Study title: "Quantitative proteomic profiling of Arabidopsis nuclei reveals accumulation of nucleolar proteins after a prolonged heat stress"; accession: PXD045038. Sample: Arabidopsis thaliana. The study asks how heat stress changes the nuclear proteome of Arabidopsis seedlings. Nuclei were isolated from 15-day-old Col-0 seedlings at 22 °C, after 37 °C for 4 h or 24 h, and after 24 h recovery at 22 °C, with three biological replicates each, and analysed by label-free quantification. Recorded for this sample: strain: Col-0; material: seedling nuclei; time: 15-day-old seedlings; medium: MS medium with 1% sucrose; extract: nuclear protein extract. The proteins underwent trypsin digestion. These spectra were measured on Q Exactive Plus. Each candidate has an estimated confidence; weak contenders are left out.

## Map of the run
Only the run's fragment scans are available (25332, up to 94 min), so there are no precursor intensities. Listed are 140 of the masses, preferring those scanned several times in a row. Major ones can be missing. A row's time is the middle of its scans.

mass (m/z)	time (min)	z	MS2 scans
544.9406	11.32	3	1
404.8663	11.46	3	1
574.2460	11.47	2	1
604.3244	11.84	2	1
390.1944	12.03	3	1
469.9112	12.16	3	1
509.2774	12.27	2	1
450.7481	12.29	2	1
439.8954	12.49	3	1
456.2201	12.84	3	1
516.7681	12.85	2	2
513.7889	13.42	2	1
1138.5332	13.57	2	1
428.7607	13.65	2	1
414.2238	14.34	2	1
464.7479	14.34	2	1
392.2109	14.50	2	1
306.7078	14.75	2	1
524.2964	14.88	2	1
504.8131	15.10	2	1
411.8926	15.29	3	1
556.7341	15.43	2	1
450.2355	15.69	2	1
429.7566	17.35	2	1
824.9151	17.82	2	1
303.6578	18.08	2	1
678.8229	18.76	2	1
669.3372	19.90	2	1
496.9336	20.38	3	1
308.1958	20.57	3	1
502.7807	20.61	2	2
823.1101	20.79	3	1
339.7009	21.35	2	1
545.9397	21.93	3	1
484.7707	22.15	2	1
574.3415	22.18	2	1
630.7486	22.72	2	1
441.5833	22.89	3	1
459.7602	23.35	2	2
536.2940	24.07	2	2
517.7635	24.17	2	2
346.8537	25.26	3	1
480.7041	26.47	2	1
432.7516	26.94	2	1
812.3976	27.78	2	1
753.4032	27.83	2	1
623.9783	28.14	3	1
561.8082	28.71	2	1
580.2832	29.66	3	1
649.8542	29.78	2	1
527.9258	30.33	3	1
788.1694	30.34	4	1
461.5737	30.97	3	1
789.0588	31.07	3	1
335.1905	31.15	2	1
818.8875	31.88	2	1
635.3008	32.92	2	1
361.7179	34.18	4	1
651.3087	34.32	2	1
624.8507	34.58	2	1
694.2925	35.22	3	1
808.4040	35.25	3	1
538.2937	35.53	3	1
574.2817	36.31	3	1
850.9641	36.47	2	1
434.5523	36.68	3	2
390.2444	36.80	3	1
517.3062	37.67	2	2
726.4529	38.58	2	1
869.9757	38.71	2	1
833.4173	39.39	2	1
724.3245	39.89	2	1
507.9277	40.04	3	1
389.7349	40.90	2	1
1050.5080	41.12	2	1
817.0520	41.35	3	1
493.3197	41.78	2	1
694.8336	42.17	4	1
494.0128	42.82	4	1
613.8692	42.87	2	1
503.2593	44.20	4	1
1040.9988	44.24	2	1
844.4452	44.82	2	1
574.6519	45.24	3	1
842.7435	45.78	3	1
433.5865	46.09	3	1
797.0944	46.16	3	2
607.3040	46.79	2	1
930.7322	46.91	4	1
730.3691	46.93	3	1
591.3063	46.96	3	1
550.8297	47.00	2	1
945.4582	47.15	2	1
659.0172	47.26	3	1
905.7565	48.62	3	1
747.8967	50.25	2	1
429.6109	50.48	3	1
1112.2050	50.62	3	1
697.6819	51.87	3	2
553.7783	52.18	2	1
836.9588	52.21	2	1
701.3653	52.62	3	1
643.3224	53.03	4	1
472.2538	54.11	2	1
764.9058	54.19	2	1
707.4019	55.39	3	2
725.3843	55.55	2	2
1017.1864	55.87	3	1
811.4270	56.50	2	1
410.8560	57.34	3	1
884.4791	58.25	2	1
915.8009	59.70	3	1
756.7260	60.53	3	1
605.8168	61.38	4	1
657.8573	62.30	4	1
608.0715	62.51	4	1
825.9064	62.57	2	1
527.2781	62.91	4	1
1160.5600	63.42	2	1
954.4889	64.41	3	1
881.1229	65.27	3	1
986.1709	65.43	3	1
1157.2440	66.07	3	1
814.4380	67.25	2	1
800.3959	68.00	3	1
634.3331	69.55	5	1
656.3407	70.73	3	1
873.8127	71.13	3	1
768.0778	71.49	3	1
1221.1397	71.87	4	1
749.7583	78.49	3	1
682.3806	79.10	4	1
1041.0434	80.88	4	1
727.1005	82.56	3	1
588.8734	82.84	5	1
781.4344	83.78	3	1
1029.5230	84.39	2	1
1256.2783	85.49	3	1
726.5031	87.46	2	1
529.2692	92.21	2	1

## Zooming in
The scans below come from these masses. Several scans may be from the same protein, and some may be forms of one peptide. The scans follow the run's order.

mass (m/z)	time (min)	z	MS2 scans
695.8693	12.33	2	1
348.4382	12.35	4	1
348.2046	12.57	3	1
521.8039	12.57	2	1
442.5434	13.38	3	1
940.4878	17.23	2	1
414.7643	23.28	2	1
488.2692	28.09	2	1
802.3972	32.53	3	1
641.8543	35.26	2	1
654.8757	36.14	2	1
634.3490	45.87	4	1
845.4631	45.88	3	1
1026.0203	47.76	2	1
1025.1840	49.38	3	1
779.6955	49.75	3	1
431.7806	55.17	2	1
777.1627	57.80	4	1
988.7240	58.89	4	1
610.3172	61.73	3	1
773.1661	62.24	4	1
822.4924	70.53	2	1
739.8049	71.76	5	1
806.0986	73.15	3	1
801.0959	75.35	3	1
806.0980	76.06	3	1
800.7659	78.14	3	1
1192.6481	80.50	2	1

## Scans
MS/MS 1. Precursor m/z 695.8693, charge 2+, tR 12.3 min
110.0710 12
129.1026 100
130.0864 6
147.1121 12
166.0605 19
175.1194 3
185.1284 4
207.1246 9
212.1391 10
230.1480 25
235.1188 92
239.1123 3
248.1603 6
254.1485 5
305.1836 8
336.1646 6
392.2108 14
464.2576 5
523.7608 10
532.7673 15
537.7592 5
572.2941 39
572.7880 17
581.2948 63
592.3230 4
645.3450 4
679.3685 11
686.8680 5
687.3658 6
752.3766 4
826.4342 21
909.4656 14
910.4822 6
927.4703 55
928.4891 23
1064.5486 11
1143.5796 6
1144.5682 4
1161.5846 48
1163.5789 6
Peptide call: TKPHTFSSISGTK 0.99
Protein: Prohibitin-3, mitochondrial (PHB3, O04331)
Peak identities: 129.1026 is y1-H2O; 235.1188 is internal-PH; 581.2948 is y11²⁺; 927.4703 is y9; 1161.5846 is y11; 572.2941 is b11²⁺; 230.1480 is b2; 826.4342 is y8; 572.7880 is y11-NH3²⁺; 532.7673 is y10²⁺; 392.2108 is y4; 909.4656 is y9-H2O; 147.1121 is y1; 110.0710 is imm H; 1064.5486 is y10; 679.3685 is y7; 523.7608 is y10-H2O²⁺; 212.1391 is b2-H2O; 207.1246 is internal-PH-CO; 305.1836 is y3; 1143.5796 is b11; 248.1603 is y2; 130.0864 is y1-NH3; 336.1646 is internal-PHT; 687.3658 is prec-NH3²⁺; 464.2576 is b4; 686.8680 is prec-H2O²⁺; 592.3230 is y6; 1144.5682 is y11-NH3; 645.3450 is y12²⁺; 239.1123 is internal-HT

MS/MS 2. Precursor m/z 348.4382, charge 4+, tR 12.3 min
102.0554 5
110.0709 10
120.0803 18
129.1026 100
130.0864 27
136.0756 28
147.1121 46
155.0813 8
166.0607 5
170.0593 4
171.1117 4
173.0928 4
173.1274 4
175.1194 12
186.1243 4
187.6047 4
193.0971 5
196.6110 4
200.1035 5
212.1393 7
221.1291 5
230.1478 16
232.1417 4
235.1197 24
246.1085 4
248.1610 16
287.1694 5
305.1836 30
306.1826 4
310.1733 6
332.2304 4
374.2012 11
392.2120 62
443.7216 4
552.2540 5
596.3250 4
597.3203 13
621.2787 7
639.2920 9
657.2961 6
The same neutral mass as scan 1, at another charge and at about the same time. Shared peaks include that scan's b2, y1, y2, y3 and y4.
Peptide call: TKPHTFSSISGTK 0.99
Protein: Prohibitin-3, mitochondrial (PHB3, O04331)
Peak identities: 129.1026 is y1-H2O; 392.2120 is y4; 147.1121 is y1; 305.1836 is y3; 130.0864 is y1-NH3; 235.1197 is internal-PH; 120.0803 is imm F; 230.1478 is b2; 248.1610 is y2; 374.2012 is y4-H2O; 110.0709 is imm H; 212.1393 is b2-H2O; 310.1733 is b3-NH3; 657.2961 is internal-PHTFSS; 287.1694 is y3-H2O; 246.1085 is internal-SGT; 187.6047 is y4-H2O²⁺; 196.6110 is y4²⁺; 443.7216 is b8²⁺

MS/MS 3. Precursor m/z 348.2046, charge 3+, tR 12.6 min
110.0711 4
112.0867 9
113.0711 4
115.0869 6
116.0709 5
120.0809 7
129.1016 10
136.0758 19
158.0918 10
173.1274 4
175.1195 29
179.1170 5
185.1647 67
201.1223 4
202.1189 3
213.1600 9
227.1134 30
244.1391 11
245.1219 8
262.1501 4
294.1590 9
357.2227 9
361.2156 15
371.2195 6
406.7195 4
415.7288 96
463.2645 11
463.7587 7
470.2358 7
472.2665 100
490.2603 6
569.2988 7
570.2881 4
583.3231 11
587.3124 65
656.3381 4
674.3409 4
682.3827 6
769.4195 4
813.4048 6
Peptide call: VLSRPEVSR 0.99
Protein: Prohibitin-3, mitochondrial (PHB3, O04331)
Peak identities: 472.2665 is y8²⁺; 415.7288 is y7²⁺; 185.1647 is a2; 587.3124 is y5; 175.1195 is y1; 361.2156 is y3; 463.2645 is y8-H2O²⁺; 244.1391 is y2-H2O; 158.0918 is y1-NH3; 213.1600 is b2; 357.2227 is internal-LSR; 294.1590 is y5²⁺; 112.0867 is imm R-NH3; 245.1219 is y2-NH3; 463.7587 is y8-NH3²⁺; 569.2988 is y5-H2O; 470.2358 is internal-SRPE; 490.2603 is y4; 682.3827 is b6; 262.1501 is y2; 406.7195 is y7-H2O²⁺; 201.1223 is internal-LS; 173.1274 is internal-LS-CO; 570.2881 is y5-NH3

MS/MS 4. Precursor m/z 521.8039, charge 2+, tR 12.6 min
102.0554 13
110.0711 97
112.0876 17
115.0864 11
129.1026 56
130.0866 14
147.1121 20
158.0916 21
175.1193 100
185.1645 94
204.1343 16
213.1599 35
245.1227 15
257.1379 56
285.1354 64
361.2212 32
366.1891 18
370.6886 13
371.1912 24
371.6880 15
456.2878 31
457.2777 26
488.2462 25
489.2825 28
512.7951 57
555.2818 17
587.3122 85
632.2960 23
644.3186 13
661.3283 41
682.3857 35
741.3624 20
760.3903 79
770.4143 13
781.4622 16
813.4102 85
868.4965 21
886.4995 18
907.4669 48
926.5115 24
The same neutral mass as scan 3, at another charge and at about the same time. Shared peaks include that scan's b2, b6, y1, y3 and y5.
Peptide call: VLSRPEVSR 0.99
Protein: Prohibitin-3, mitochondrial (PHB3, O04331)
Peak identities: 175.1193 is y1; 185.1645 is a2; 813.4102 is y7-NH3; 587.3122 is y5; 512.7951 is prec-H2O²⁺; 213.1599 is b2; 682.3857 is b6; 361.2212 is y3; 456.2878 is b4; 926.5115 is y8-NH3; 868.4965 is b8; 158.0916 is y1-NH3; 112.0876 is imm R-NH3; 781.4622 is b7; 245.1227 is y2-NH3; 102.0554 is imm E

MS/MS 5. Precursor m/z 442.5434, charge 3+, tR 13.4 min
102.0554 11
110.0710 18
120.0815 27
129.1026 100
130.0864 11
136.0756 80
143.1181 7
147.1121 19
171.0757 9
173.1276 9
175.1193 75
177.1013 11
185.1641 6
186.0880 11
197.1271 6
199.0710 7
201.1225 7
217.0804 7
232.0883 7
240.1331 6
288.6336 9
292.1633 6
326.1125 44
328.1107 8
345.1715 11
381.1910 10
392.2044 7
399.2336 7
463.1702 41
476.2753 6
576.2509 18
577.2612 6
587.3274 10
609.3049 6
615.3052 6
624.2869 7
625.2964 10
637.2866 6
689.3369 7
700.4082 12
Peptide call: YKESELIHC[Trioxidation]R 0.90
Protein: Chlorophyll a-b binding protein 6, chloroplastic (LHCA1, Q01667)
Peak identities: 136.0756 is imm Y; 175.1193 is y1; 326.1125 is y2; 463.1702 is y3; 576.2509 is y4; 110.0710 is imm H; 102.0554 is imm E; 345.1715 is y5²⁺; 288.6336 is y4²⁺; 199.0710 is internal-ES-H2O; 689.3369 is y5; 232.0883 is y3²⁺; 217.0804 is internal-ES; 292.1633 is b2; 637.2866 is b5

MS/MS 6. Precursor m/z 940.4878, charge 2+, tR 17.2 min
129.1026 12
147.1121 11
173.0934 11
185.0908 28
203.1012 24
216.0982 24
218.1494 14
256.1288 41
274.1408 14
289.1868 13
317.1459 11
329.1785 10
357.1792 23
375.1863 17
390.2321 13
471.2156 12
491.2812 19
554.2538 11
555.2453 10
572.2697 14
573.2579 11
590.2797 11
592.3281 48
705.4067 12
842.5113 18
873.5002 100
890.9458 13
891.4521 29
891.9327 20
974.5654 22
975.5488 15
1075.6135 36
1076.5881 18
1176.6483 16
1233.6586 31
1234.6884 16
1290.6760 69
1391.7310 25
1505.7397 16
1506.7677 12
Peptide call: TTATNTGGTTTPAITTTAAK 0.99
Protein: Probable NAD(P)H dehydrogenase (quinone) FQR1-like 2 (At4g36750, O23207)
Peak identities: 873.5002 is y9; 1290.6760 is y14; 592.3281 is y6; 256.1288 is b3-H2O; 1075.6135 is y11; 1233.6586 is y13; 185.0908 is b2-H2O; 1391.7310 is y15; 216.0982 is internal-TN; 203.1012 is b2; 357.1792 is b4-H2O; 974.5654 is y10; 491.2812 is y5; 375.1863 is b4; 1176.6483 is y12; 572.2697 is b6-H2O; 274.1408 is b3; 218.1494 is y2; 289.1868 is y3; 390.2321 is y4; 129.1026 is y1-H2O; 471.2156 is b5-H2O; 705.4067 is y7; 173.0934 is internal-TA; 317.1459 is internal-TNT; 573.2579 is b6-NH3; 590.2797 is b6; 147.1121 is y1

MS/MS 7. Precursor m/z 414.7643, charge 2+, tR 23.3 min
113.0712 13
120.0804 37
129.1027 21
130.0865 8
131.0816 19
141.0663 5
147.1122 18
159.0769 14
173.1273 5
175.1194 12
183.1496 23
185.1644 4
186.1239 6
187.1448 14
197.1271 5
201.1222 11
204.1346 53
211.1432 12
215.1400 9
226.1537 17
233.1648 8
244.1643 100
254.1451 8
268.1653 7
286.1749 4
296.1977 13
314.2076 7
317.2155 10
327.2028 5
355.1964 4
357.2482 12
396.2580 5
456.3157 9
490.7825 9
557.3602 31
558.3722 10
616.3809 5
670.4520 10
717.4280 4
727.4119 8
Peptide call: GTITVIPK 0.99
Protein: MLP-like protein 423 (MLP423, Q93VR4)
Peak identities: 244.1643 is y2; 557.3602 is y5; 183.1496 is internal-IP-CO; 129.1027 is y1-H2O; 131.0816 is a2; 147.1122 is y1; 226.1537 is y2-H2O; 159.0769 is b2; 187.1448 is internal-TI-CO; 296.1977 is internal-ITV-H2O; 357.2482 is y3; 211.1432 is internal-IP; 201.1222 is internal-TV; 670.4520 is y6; 456.3157 is y4; 215.1400 is internal-TI; 130.0865 is y1-NH3; 314.2076 is internal-ITV; 173.1273 is internal-TV-CO; 197.1271 is internal-TI-H2O; 141.0663 is b2-H2O; 355.1964 is b4-H2O

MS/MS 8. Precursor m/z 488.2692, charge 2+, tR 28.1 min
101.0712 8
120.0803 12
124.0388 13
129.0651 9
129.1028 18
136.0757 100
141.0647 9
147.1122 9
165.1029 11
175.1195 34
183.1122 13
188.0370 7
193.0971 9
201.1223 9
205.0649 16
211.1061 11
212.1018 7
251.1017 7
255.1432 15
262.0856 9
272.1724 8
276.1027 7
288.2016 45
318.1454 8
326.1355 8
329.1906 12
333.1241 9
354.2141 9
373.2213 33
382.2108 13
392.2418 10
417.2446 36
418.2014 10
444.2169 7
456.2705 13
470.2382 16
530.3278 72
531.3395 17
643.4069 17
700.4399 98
Peptide call: AGM[Oxidation]GLIELR 0.99
Protein: Prohibitin-3, mitochondrial (PHB3, O04331) (or a close relative)
Peak identities: 700.4399 is y6; 530.3278 is y4; 288.2016 is y2; 417.2446 is y3; 175.1195 is y1; 643.4069 is y5; 205.0649 is internal-GM[Oxidation]; 382.2108 is b5-CH4SO; 456.2705 is prec-CH4SO²⁺; 262.0856 is internal-GM[Oxidation]G; 333.1241 is b4; 129.0651 is b2; 101.0712 is a2; 318.1454 is internal-M[Oxidation]GL; 276.1027 is b3; 212.1018 is b3-CH4SO

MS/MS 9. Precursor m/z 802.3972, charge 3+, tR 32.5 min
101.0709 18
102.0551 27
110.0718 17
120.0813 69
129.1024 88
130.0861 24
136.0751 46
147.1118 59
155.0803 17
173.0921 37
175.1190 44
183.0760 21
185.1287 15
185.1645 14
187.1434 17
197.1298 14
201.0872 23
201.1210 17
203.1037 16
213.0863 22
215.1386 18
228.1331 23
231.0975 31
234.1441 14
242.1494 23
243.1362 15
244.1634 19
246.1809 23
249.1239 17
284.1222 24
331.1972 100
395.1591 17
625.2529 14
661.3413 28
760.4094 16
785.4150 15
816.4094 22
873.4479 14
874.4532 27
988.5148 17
Peptide call: EATETELALAEHQGNYM[Oxidation]AAIVK 0.60 or something unlisted 0.40
Protein: Probable NAD(P)H dehydrogenase (quinone) FQR1-like 2 (At4g36750, O23207), if the peptide is right
Peak identities: 129.1024 is y1-H2O; 147.1118 is y1; 136.0751 is imm Y; 173.0921 is a2; 102.0551 is a1; 130.0861 is y1-NH3; 284.1222 is b3-H2O; 246.1809 is y2; 201.0872 is b2; 816.4094 is y15²⁺; 183.0760 is b2-H2O; 101.0709 is imm Q; 110.0718 is imm H

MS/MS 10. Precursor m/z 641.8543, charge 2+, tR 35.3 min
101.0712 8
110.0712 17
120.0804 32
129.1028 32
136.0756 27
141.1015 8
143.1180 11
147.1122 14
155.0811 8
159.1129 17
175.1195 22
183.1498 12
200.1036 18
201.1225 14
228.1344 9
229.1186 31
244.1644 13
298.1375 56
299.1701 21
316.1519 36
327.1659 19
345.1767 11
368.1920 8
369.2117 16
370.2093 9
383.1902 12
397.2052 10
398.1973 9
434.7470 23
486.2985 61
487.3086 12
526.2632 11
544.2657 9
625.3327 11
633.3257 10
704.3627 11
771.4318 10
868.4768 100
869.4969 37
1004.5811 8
Peptide call: LDSVPGLDPTIR 0.99
Protein: BAG family molecular chaperone regulator 5, mitochondrial (BAG5, O65373)
Peak identities: 868.4768 is y8; 486.2985 is y4; 298.1375 is b3-H2O; 316.1519 is b3; 229.1186 is b2; 434.7470 is y8²⁺; 175.1195 is y1; 201.1225 is a2; 383.1902 is internal-PGLD; 771.4318 is y7; 397.2052 is b4-H2O; 155.0811 is internal-PG

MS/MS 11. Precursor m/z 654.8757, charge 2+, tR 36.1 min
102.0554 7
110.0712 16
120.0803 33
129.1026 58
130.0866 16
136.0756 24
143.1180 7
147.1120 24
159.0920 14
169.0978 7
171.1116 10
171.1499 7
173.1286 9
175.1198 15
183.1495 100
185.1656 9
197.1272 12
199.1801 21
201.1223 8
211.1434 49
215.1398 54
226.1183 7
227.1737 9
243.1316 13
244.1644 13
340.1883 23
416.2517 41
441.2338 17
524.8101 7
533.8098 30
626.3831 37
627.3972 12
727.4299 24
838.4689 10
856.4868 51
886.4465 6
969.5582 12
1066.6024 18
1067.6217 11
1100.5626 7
Peptide call: EIPIETPLPATK 0.99
Protein: BAG family molecular chaperone regulator 5, mitochondrial (BAG5, O65373)
Peak identities: 183.1495 is internal-IP-CO; 129.1026 is y1-H2O; 215.1398 is a2; 856.4868 is y8; 211.1434 is internal-IP; 416.2517 is y4; 626.3831 is y6; 533.8098 is y10²⁺; 727.4299 is y7; 147.1120 is y1; 340.1883 is b3; 1066.6024 is y10; 441.2338 is internal-PIET; 130.0866 is y1-NH3; 243.1316 is b2; 969.5582 is y9; 838.4689 is y8-H2O; 169.0978 is internal-PA; 524.8101 is y10-H2O²⁺; 102.0554 is a1

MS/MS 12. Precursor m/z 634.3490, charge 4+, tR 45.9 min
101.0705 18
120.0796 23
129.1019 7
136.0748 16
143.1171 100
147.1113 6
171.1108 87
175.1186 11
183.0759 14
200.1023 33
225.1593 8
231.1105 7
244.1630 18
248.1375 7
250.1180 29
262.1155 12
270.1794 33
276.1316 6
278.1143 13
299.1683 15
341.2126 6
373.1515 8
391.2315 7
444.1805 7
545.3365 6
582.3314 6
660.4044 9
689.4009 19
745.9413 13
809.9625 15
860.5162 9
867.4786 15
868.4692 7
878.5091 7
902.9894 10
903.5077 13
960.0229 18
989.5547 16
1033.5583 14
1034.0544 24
Peptide call: AVVAQFNADQLLTERPHVSALVR 0.99
Protein: Prohibitin-3, mitochondrial (PHB3, O04331)
Peak identities: 143.1171 is a2; 171.1108 is b2; 200.1023 is internal-AQ; 270.1794 is b3; 1034.0544 is y18²⁺ M+1; 120.0796 is imm F; 689.4009 is y12²⁺; 960.0229 is y17²⁺; 101.0705 is imm Q; 809.9625 is y14²⁺; 867.4786 is y15²⁺; 299.1683 is internal-VAQ; 1033.5583 is y18²⁺; 745.9413 is y13²⁺; 262.1155 is internal-FN; 175.1186 is y1; 902.9894 is y16²⁺; 860.5162 is y8-H2O; 868.4692 is b16-H2O²⁺; 248.1375 is internal-QF-CO; 391.2315 is y7²⁺; 878.5091 is y8; 341.2126 is b4; 276.1316 is internal-QF; 545.3365 is y5; 582.3314 is y10²⁺

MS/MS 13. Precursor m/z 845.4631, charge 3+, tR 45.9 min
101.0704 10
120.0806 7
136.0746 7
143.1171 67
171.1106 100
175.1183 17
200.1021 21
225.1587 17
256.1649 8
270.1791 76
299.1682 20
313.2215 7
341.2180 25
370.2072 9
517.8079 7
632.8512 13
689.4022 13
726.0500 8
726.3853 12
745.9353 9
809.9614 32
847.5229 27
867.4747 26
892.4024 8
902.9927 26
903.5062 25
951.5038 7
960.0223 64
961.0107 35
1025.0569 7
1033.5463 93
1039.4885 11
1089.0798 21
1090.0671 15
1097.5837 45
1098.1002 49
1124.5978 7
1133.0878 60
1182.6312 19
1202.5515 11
The same neutral mass as scan 12, at another charge and at about the same time. Recurring here: scan 12's y1, y12²⁺, y13²⁺, y14²⁺, y15²⁺, y16²⁺, y17²⁺ and y18²⁺.
Peptide call: AVVAQFNADQLLTERPHVSALVR 0.99
Protein: Prohibitin-3, mitochondrial (PHB3, O04331)
Peak identities: 171.1106 is b2; 1033.5463 is y18²⁺; 270.1791 is b3; 143.1171 is a2; 960.0223 is y17²⁺; 1133.0878 is y20²⁺; 1097.5837 is y19²⁺; 809.9614 is y14²⁺; 902.9927 is y16²⁺; 867.4747 is y15²⁺; 341.2180 is b4; 200.1021 is internal-AQ; 1089.0798 is y19-NH3²⁺; 299.1682 is internal-VAQ; 1182.6312 is y21²⁺; 175.1183 is y1; 632.8512 is y11²⁺; 689.4022 is y12²⁺; 101.0704 is imm Q; 745.9353 is y13²⁺; 517.8079 is y9²⁺; 120.0806 is imm F; 951.5038 is y17-NH3²⁺; 1124.5978 is y20-NH3²⁺; 313.2215 is a4

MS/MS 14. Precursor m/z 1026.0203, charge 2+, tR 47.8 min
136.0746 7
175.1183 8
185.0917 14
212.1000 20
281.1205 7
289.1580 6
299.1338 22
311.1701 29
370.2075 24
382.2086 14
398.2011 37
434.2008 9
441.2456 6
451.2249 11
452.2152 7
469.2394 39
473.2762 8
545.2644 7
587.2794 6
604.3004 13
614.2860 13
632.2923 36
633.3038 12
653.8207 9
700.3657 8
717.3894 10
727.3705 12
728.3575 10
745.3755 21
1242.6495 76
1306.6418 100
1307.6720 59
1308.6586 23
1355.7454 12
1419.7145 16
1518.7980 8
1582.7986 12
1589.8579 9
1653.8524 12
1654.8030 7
Peptide call: SPNVAYLPGGQSM[Oxidation]LFALNR 0.99
Protein: Prohibitin-3, mitochondrial (PHB3, O04331)
Peak identities: 1306.6418 is y12; 1242.6495 is y12-CH4SO; 469.2394 is b5; 398.2011 is b4; 632.2923 is b6; 311.1701 is internal-PNV; 370.2075 is a4; 299.1338 is b3; 745.3755 is b7; 212.1000 is internal-PN; 1419.7145 is y13; 185.0917 is b2; 614.2860 is b6-H2O; 604.3004 is a6; 1582.7986 is y14; 727.3705 is b7-H2O; 1653.8524 is y15; 451.2249 is b5-H2O; 717.3894 is a7; 728.3575 is b7-NH3; 653.8207 is y12²⁺; 1518.7980 is y14-CH4SO; 473.2762 is y4; 175.1183 is y1; 136.0746 is imm Y; 281.1205 is b3-H2O; 452.2152 is b5-NH3; 545.2644 is internal-PNVAY; 289.1580 is y2

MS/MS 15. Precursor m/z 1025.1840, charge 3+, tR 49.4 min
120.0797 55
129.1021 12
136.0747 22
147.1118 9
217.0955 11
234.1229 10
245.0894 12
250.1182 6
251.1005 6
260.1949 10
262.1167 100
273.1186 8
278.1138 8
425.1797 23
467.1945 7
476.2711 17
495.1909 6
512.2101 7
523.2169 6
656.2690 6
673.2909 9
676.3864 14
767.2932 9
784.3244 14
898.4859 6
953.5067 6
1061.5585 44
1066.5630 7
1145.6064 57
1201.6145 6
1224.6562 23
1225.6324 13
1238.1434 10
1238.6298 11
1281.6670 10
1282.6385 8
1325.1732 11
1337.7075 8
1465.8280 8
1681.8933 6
Peptide call: FNYSSGQPAPETITDKIYGNTLSISEIK 0.99
Protein: Phosphoglucomutase, chloroplastic (PGMP, Q9SCY0)
Peak identities: 262.1167 is b2; 1145.6064 is y21²⁺; 120.0797 is imm F; 1061.5585 is y19²⁺; 1224.6562 is y11; 425.1797 is b3; 136.0747 is imm Y; 476.2711 is y4; 784.3244 is b7; 676.3864 is y6; 245.0894 is b2-NH3; 129.1021 is y1-H2O; 1325.1732 is y25²⁺; 260.1949 is y2; 234.1229 is a2; 1281.6670 is y24²⁺; 1238.1434 is y23²⁺; 767.2932 is b7-NH3; 147.1118 is y1; 1337.7075 is y12; 278.1138 is internal-NY; 273.1186 is internal-SGQ; 1465.8280 is y13; 512.2101 is b4; 495.1909 is b4-NH3; 251.1005 is internal-YS; 250.1182 is internal-NY-CO; 1681.8933 is y15; 656.2690 is b6

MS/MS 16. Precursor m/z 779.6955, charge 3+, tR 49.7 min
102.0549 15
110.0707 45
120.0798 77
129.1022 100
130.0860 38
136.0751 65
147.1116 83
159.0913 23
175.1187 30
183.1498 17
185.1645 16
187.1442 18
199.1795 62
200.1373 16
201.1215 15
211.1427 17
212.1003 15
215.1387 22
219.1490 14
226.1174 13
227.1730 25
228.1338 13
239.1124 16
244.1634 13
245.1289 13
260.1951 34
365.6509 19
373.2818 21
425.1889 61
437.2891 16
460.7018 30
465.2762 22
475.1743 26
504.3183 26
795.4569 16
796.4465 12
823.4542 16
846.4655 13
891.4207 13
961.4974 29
Peptide call: no reliable match

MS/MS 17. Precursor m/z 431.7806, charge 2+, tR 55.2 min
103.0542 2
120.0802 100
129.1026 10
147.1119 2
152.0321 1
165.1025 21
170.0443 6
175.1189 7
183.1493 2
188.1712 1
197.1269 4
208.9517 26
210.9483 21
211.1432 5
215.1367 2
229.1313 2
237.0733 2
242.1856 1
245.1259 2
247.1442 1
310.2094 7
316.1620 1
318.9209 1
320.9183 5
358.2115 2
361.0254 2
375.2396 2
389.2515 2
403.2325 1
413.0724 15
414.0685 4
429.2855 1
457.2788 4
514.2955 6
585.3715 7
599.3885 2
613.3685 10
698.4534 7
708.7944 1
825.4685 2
Peptide call: no confident match

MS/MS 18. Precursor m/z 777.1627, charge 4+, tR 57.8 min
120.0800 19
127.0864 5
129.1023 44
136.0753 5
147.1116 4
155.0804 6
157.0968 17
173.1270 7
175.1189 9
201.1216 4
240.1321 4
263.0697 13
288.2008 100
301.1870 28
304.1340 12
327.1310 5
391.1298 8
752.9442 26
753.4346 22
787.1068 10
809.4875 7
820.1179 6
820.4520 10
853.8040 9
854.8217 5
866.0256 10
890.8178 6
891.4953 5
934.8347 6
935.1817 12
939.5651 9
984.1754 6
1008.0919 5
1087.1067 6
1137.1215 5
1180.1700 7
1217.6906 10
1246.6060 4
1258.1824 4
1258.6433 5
Peptide call: GVM[Oxidation]DQTVGEGTHFLIPILQRPHIFDIR 0.99
Protein: Prohibitin-3, mitochondrial (PHB3, O04331)
Peak identities: 288.2008 is y2; 129.1023 is a2; 752.9442 is y12²⁺; 120.0800 is imm F; 157.0968 is b2; 263.0697 is internal-M[Oxidation]D; 304.1340 is b3; 820.4520 is y21³⁺ M+1; 787.1068 is y20³⁺; 866.0256 is y14²⁺; 853.8040 is y22³⁺; 175.1189 is y1; 939.5651 is y15²⁺; 391.1298 is internal-M[Oxidation]DQ; 173.1270 is internal-TV-CO; 1180.1700 is y20²⁺; 809.4875 is y13²⁺; 934.8347 is y24³⁺; 820.1179 is y21³⁺; 1087.1067 is y18²⁺; 1008.0919 is y16²⁺; 240.1321 is b3-CH4SO; 201.1216 is internal-TV

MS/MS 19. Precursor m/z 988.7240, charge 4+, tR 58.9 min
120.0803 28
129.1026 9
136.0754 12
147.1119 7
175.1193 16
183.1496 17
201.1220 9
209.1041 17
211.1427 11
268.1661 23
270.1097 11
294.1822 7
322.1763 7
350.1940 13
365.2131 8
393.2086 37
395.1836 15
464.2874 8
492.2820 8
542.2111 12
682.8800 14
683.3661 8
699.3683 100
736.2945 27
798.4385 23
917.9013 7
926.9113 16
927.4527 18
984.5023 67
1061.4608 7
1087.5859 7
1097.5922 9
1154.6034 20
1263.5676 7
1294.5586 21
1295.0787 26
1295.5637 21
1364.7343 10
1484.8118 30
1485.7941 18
Peptide call: AHWM[Oxidation]PGEPRPAYLDGSAPGDFGFDPLGLGEVPANLER 0.75 or AHW[Oxidation]MPGEPRPAYLDGSAPGDFGFDPLGLGEVPANLER 0.05 or something unlisted 0.20
These differ only in where the modification sits.
Protein: Chlorophyll a-b binding protein 6, chloroplastic (LHCA1, Q01667)
Peak identities under the best match: 699.3683 is y6; 984.5023 is y9; 120.0803 is imm F; 798.4385 is y7; 1294.5586 is b24²⁺; 1154.6034 is y11; 183.1496 is internal-PL-CO; 209.1041 is b2; 175.1193 is y1; 926.9113 is b17²⁺; 395.1836 is b3; 682.8800 is y13²⁺; 350.1940 is y6²⁺; 542.2111 is b4; 136.0754 is imm Y; 211.1427 is internal-PL; 1364.7343 is y13; 1097.5922 is y10; 917.9013 is b17-H2O²⁺; 1061.4608 is b20²⁺

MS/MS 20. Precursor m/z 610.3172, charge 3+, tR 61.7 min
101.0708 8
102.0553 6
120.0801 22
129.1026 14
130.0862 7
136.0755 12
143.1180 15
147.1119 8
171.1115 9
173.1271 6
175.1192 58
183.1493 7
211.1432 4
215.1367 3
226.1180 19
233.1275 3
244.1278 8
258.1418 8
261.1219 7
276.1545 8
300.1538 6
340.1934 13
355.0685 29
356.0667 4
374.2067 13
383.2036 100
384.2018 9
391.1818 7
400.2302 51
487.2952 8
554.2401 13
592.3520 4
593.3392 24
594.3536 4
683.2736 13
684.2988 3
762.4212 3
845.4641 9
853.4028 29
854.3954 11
Peptide call: LPYIFQTLGLEYDEK 0.99
Protein: Prohibitin-3, mitochondrial (PHB3, O04331) (or a close relative)
Peak identities: 853.4028 is y7; 120.0801 is imm F; 129.1026 is y1-H2O; 374.2067 is b3; 554.2401 is y4; 136.0755 is imm Y; 845.4641 is b7-H2O; 258.1418 is y2-H2O; 147.1119 is y1; 276.1545 is y2; 101.0708 is imm Q; 487.2952 is b4; 391.1818 is y3; 130.0862 is y1-NH3; 183.1493 is a2; 102.0553 is imm E; 300.1538 is internal-GLE; 211.1432 is b2; 762.4212 is b6

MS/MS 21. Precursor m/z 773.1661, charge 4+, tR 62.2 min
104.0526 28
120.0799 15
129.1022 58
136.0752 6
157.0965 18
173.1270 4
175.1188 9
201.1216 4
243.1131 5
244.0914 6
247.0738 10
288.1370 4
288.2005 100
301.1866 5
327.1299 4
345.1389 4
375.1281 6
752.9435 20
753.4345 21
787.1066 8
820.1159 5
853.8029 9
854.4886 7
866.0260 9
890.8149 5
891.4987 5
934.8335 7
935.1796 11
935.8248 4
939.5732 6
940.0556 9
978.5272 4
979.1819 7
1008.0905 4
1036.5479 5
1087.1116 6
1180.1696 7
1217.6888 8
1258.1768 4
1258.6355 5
Against scan 18, this peptide measures about 15.99 Da lighter. Shared peaks include scan 18's y14²⁺, y15²⁺, y16²⁺, y18²⁺, y20²⁺, y20³⁺, y21³⁺ and y22³⁺.
Peptide call: GVMDQTVGEGTHFLIPILQRPHIFDIR 0.90
Protein: Prohibitin-3, mitochondrial (PHB3, O04331)
Peak identities: 288.2005 is y2; 129.1022 is a2; 104.0526 is imm M; 752.9435 is y12²⁺; 157.0965 is b2; 120.0799 is imm F; 247.0738 is internal-MD; 175.1188 is y1; 853.8029 is y22³⁺; 866.0260 is y14²⁺; 787.1066 is y20³⁺; 1180.1696 is y20²⁺; 934.8335 is b25³⁺; 244.0914 is internal-DQ; 939.5732 is y15²⁺; 1087.1116 is y18²⁺; 820.1159 is y21³⁺; 1008.0905 is y16²⁺; 978.5272 is y25³⁺; 173.1270 is internal-TV-CO; 288.1370 is b3; 345.1389 is internal-DQT; 327.1299 is internal-DQT-H2O; 201.1216 is internal-TV

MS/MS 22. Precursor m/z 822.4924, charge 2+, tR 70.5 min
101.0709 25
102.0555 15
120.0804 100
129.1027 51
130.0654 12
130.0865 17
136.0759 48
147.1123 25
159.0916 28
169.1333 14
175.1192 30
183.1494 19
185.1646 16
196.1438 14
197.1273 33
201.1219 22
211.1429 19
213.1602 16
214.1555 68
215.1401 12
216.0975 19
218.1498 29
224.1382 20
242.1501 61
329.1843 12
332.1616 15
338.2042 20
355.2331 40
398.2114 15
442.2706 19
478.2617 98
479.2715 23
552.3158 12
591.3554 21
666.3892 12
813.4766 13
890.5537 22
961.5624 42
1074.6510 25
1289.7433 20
Peptide call: QLLSQIASLVLPYAK 0.99
Protein: Glycerophosphodiester phosphodiesterase GDPD5 (GDPD5, Q9C907)
Peak identities: 478.2617 is y4; 214.1555 is a2; 242.1501 is b2; 129.1027 is y1-H2O; 136.0759 is imm Y; 961.5624 is y9; 355.2331 is b3; 218.1498 is y2; 101.0709 is a1; 1074.6510 is y10; 147.1123 is y1; 201.1219 is y2-NH3; 591.3554 is y5; 1289.7433 is y12; 338.2042 is b3-NH3; 224.1382 is b2-H2O; 216.0975 is internal-SQ; 183.1494 is internal-LP-CO; 442.2706 is b4; 211.1429 is internal-LP; 130.0865 is y1-NH3; 213.1602 is internal-LV; 185.1646 is internal-LV-CO; 332.1616 is internal-PYA; 813.4766 is prec-H2O²⁺; 552.3158 is b5-H2O; 666.3892 is b6-NH3

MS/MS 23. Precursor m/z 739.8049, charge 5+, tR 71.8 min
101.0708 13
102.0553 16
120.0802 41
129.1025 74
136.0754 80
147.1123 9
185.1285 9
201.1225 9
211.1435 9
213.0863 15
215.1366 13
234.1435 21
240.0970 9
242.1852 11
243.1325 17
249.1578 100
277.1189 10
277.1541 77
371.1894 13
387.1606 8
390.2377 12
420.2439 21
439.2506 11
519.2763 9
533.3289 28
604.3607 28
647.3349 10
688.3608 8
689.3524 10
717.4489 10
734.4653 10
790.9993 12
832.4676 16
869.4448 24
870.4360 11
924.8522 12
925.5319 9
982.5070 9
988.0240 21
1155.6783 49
Peptide call: IYIEQFEPDVSKHDVDAQIALKPLIDLALSVSK 0.90
Protein: Phosphoglucomutase, chloroplastic (PGMP, Q9SCY0)
Peak identities: 249.1578 is a2; 136.0754 is imm Y; 277.1541 is b2; 129.1025 is y1-H2O; 1155.6783 is y11; 120.0802 is imm F; 533.3289 is y5; 604.3607 is y6; 234.1435 is y2; 420.2439 is y4; 243.1325 is internal-IE; 832.4676 is y8; 102.0553 is imm E; 213.0863 is internal-PD; 215.1366 is internal-IE-CO; 371.1894 is internal-IEQ; 101.0708 is imm Q; 390.2377 is b3; 790.9993 is y15²⁺; 924.8522 is y26³⁺; 242.1852 is internal-LK; 439.2506 is internal-PLID; 717.4489 is y7; 734.4653 is y14²⁺; 277.1189 is internal-FE; 647.3349 is b5; 185.1285 is internal-IA; 211.1435 is internal-PL; 519.2763 is b4; 201.1225 is internal-LS; 147.1123 is y1

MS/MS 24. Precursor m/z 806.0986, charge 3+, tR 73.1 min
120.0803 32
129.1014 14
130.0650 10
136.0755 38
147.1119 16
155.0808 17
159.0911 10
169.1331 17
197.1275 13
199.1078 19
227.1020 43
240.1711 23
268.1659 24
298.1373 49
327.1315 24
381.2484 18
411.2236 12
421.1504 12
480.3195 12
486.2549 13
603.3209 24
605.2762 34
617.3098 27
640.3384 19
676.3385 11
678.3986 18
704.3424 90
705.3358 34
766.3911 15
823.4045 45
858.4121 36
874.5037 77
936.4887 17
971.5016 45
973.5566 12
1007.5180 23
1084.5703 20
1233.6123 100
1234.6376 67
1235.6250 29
Peptide call: W[Oxidation]AM[Oxidation]LAVPGILVPEALGYGNWVK 0.75 or something unlisted 0.25
Protein: Chlorophyll a-b binding protein 6, chloroplastic (LHCA1, Q01667), if the peptide is right
Peak identities: 1233.6123 is y11; 704.3424 is b6; 298.1373 is internal-PEA; 823.4045 is y7; 971.5016 is b9; 227.1020 is internal-PE; 136.0755 is imm Y; 858.4121 is b8; 605.2762 is b5; 617.3098 is y11²⁺; 603.3209 is y5; 268.1659 is internal-AVP; 1007.5180 is y9; 1084.5703 is b10; 199.1078 is internal-PE-CO; 640.3384 is b6-CH4SO; 381.2484 is internal-LAVP; 169.1331 is internal-VP-CO; 155.0808 is internal-PG; 936.4887 is y8; 147.1119 is y1; 766.3911 is y6; 129.1014 is y1-H2O; 197.1275 is internal-VP; 421.1504 is b3; 411.2236 is internal-PEAL; 159.0911 is imm W

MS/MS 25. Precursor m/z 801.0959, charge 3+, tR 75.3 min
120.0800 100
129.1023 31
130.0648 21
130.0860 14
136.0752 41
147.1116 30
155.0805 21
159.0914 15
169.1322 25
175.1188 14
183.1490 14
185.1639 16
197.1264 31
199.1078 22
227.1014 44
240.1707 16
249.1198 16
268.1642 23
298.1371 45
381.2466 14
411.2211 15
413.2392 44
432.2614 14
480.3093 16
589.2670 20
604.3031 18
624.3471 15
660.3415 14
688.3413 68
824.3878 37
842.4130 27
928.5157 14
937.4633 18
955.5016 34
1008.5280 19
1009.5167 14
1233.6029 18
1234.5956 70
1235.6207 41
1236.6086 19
Peptide call: WAM[Oxidation]LAVPGILVPEALGYGN[Deamidated]WVK 0.60 or W[Oxidation]AMLAVPGILVPEALGYGN[Deamidated]WVK 0.25
These differ only in where the modification sits.
Protein: Chlorophyll a-b binding protein 6, chloroplastic (LHCA1, Q01667)
Peak identities under the best match: 1234.5956 is y11; 688.3413 is b6; 298.1371 is internal-PEA; 136.0752 is imm Y; 824.3878 is y7; 955.5016 is b9; 129.1023 is y1-H2O; 147.1116 is y1; 842.4130 is b8; 268.1642 is internal-AVP; 589.2670 is b5; 604.3031 is y5; 937.4633 is y8; 411.2211 is internal-PEAL; 159.0914 is imm W; 624.3471 is b6-CH4SO; 381.2466 is internal-LAVP; 130.0860 is y1-NH3; 432.2614 is y3

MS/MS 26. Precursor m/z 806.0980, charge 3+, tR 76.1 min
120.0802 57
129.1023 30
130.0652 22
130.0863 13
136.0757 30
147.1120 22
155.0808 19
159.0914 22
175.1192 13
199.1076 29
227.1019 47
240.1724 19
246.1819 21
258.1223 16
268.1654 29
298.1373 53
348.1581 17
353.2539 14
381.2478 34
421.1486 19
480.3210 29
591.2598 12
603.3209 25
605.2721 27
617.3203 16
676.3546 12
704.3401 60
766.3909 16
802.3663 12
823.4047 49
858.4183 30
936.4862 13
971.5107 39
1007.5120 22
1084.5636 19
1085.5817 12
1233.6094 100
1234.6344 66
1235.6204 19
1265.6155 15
Peptide call: WAM[Dioxidation]LAVPGILVPEALGYGNWVK 0.85 or something unlisted 0.15
Protein: Chlorophyll a-b binding protein 6, chloroplastic (LHCA1, Q01667)
Peak identities: 1233.6094 is y11; 704.3401 is b6; 298.1373 is internal-PEA; 823.4047 is y7; 227.1019 is internal-PE; 971.5107 is b9; 381.2478 is internal-LAVP; 129.1023 is y1-H2O; 136.0757 is imm Y; 858.4183 is b8; 268.1654 is internal-AVP; 199.1076 is internal-PE-CO; 605.2721 is b5; 603.3209 is y5; 1007.5120 is y9; 147.1120 is y1; 159.0914 is imm W; 246.1819 is y2; 421.1486 is b3; 1084.5636 is b10; 155.0808 is internal-PG; 348.1581 is internal-AM[Dioxidation]L; 617.3203 is y11²⁺; 766.3909 is y6; 258.1223 is b2; 936.4862 is y8; 130.0863 is y1-NH3

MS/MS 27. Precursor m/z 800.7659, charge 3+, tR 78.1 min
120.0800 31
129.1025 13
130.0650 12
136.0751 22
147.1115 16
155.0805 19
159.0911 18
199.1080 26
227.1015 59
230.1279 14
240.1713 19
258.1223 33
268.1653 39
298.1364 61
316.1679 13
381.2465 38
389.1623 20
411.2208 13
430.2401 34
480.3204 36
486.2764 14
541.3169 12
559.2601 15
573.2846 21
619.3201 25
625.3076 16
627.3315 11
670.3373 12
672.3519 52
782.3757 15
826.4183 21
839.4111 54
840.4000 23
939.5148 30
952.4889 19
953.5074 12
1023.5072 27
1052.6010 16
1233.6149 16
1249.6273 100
Peptide call: WAMLAVPGILVPEALGYGNW[Oxidation]VK 0.70 or something unlisted 0.30
Protein: Chlorophyll a-b binding protein 6, chloroplastic (LHCA1, Q01667), if the peptide is right
Peak identities: 1249.6273 is y11; 298.1364 is internal-PEA; 227.1015 is internal-PE; 839.4111 is y7; 672.3519 is b6; 268.1653 is internal-AVP; 381.2465 is internal-LAVP; 480.3204 is internal-PGILV; 258.1223 is b2; 939.5148 is b9; 1023.5072 is y9; 199.1080 is internal-PE-CO; 619.3201 is y5; 136.0751 is imm Y; 573.2846 is b5; 826.4183 is b8; 389.1623 is b3; 155.0805 is internal-PG; 952.4889 is y8; 159.0911 is imm W; 147.1115 is y1; 625.3076 is y11²⁺; 1052.6010 is b10; 782.3757 is y6; 230.1279 is a2; 129.1025 is y1-H2O; 316.1679 is internal-AML; 411.2208 is internal-PEAL

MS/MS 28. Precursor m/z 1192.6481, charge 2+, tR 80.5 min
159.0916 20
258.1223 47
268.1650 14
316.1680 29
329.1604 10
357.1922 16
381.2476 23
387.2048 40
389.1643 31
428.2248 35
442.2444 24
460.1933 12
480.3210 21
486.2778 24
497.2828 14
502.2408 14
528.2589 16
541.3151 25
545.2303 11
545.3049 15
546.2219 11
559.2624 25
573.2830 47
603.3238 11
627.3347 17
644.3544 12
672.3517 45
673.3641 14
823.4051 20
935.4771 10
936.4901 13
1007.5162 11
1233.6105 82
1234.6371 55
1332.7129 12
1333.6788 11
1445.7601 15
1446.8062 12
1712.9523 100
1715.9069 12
Relative to scan 26, this peptide measures about 31.99 Da lighter. Recurring here: scan 26's b2, y5, y7, y8, y9 and y11. Moved by the same mass: that scan's b3 to 389.1643, b5 to 573.2830, b6 to 672.3517.
Peptide call: WAMLAVPGILVPEALGYGNWVK 0.99
Protein: Chlorophyll a-b binding protein 6, chloroplastic (LHCA1, Q01667)
Peak identities: 1712.9523 is y16; 1233.6105 is y11; 258.1223 is b2; 573.2830 is b5; 672.3517 is b6; 387.2048 is internal-AMLA; 389.1643 is b3; 316.1680 is internal-AML; 381.2476 is internal-LAVP; 823.4051 is y7; 159.0916 is imm W; 1445.7601 is y13; 502.2408 is b4; 268.1650 is internal-AVP; 936.4901 is y8; 644.3544 is a6; 1332.7129 is y12; 603.3238 is y5; 1007.5162 is y9

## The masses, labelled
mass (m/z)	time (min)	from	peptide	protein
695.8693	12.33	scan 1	TKPHTFSSISGTK	PHB3
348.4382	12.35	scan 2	TKPHTFSSISGTK	PHB3
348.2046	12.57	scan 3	VLSRPEVSR	PHB3
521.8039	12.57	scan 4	VLSRPEVSR	PHB3
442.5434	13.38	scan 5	YKESELIHC[Trioxidation]R	LHCA1
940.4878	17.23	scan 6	TTATNTGGTTTPAITTTAAK	At4g36750
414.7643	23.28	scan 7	GTITVIPK	MLP423
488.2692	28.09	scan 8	AGM[Oxidation]GLIELR	PHB3 (or a close relative)
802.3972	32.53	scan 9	EATETELALAEHQGNYM[Oxidation]AAIVK (uncertain)	At4g36750, if the peptide is right
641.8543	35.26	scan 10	LDSVPGLDPTIR	BAG5
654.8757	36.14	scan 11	EIPIETPLPATK	BAG5
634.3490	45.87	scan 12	AVVAQFNADQLLTERPHVSALVR	PHB3
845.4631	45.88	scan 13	AVVAQFNADQLLTERPHVSALVR	PHB3
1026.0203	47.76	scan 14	SPNVAYLPGGQSM[Oxidation]LFALNR	PHB3
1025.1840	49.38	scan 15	FNYSSGQPAPETITDKIYGNTLSISEIK	PGMP
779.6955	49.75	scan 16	unlabelled	-
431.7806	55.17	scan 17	unlabelled	-
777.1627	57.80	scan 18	GVM[Oxidation]DQTVGEGTHFLIPILQRPHIFDIR	PHB3
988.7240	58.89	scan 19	AHWM[Oxidation]PGEPRPAYLDGSAPGDFGFDPLGLGEVPANLER (site uncertain)	LHCA1
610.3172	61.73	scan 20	LPYIFQTLGLEYDEK	PHB3 (or a close relative)
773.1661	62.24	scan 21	GVMDQTVGEGTHFLIPILQRPHIFDIR	PHB3
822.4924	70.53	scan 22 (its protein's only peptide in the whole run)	QLLSQIASLVLPYAK	GDPD5 (rests on one peptide)
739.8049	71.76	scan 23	IYIEQFEPDVSKHDVDAQIALKPLIDLALSVSK	PGMP
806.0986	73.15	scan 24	W[Oxidation]AM[Oxidation]LAVPGILVPEALGYGNWVK (uncertain)	LHCA1, if the peptide is right
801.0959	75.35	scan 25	WAM[Oxidation]LAVPGILVPEALGYGN[Deamidated]WVK (site uncertain)	LHCA1
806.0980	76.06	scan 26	WAM[Dioxidation]LAVPGILVPEALGYGNWVK	LHCA1
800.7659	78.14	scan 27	WAMLAVPGILVPEALGYGNW[Oxidation]VK (uncertain)	LHCA1, if the peptide is right
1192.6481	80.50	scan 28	WAMLAVPGILVPEALGYGNWVK	LHCA1

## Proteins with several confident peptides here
- Scans 1, 2, 3, 4, 8, 12, 13, 14, 18, 20 and 21: 7 peptides of Prohibitin-3, mitochondrial (PHB3, O04331). These scans cover residues 49-88, 99-122, 134-156, 236-244 and 259-277 of its 277 residues. 2 of the peptides could also come from a close relative.
- Scans 5, 19, 25, 26 and 28: 3 peptides of Chlorophyll a-b binding protein 6, chloroplastic (LHCA1, Q01667). These scans cover residues 46-114 of its 241 residues. Scans 24 and 27 may belong here too.
- Scans 10 and 11: 2 peptides of BAG family molecular chaperone regulator 5, mitochondrial (BAG5, O65373). These scans cover residues 32-43 and 117-128 of its 215 residues.
- Scans 15 and 23: 2 peptides of Phosphoglucomutase, chloroplastic (PGMP, Q9SCY0). These scans cover residues 195-222 and 577-609 of its 623 residues.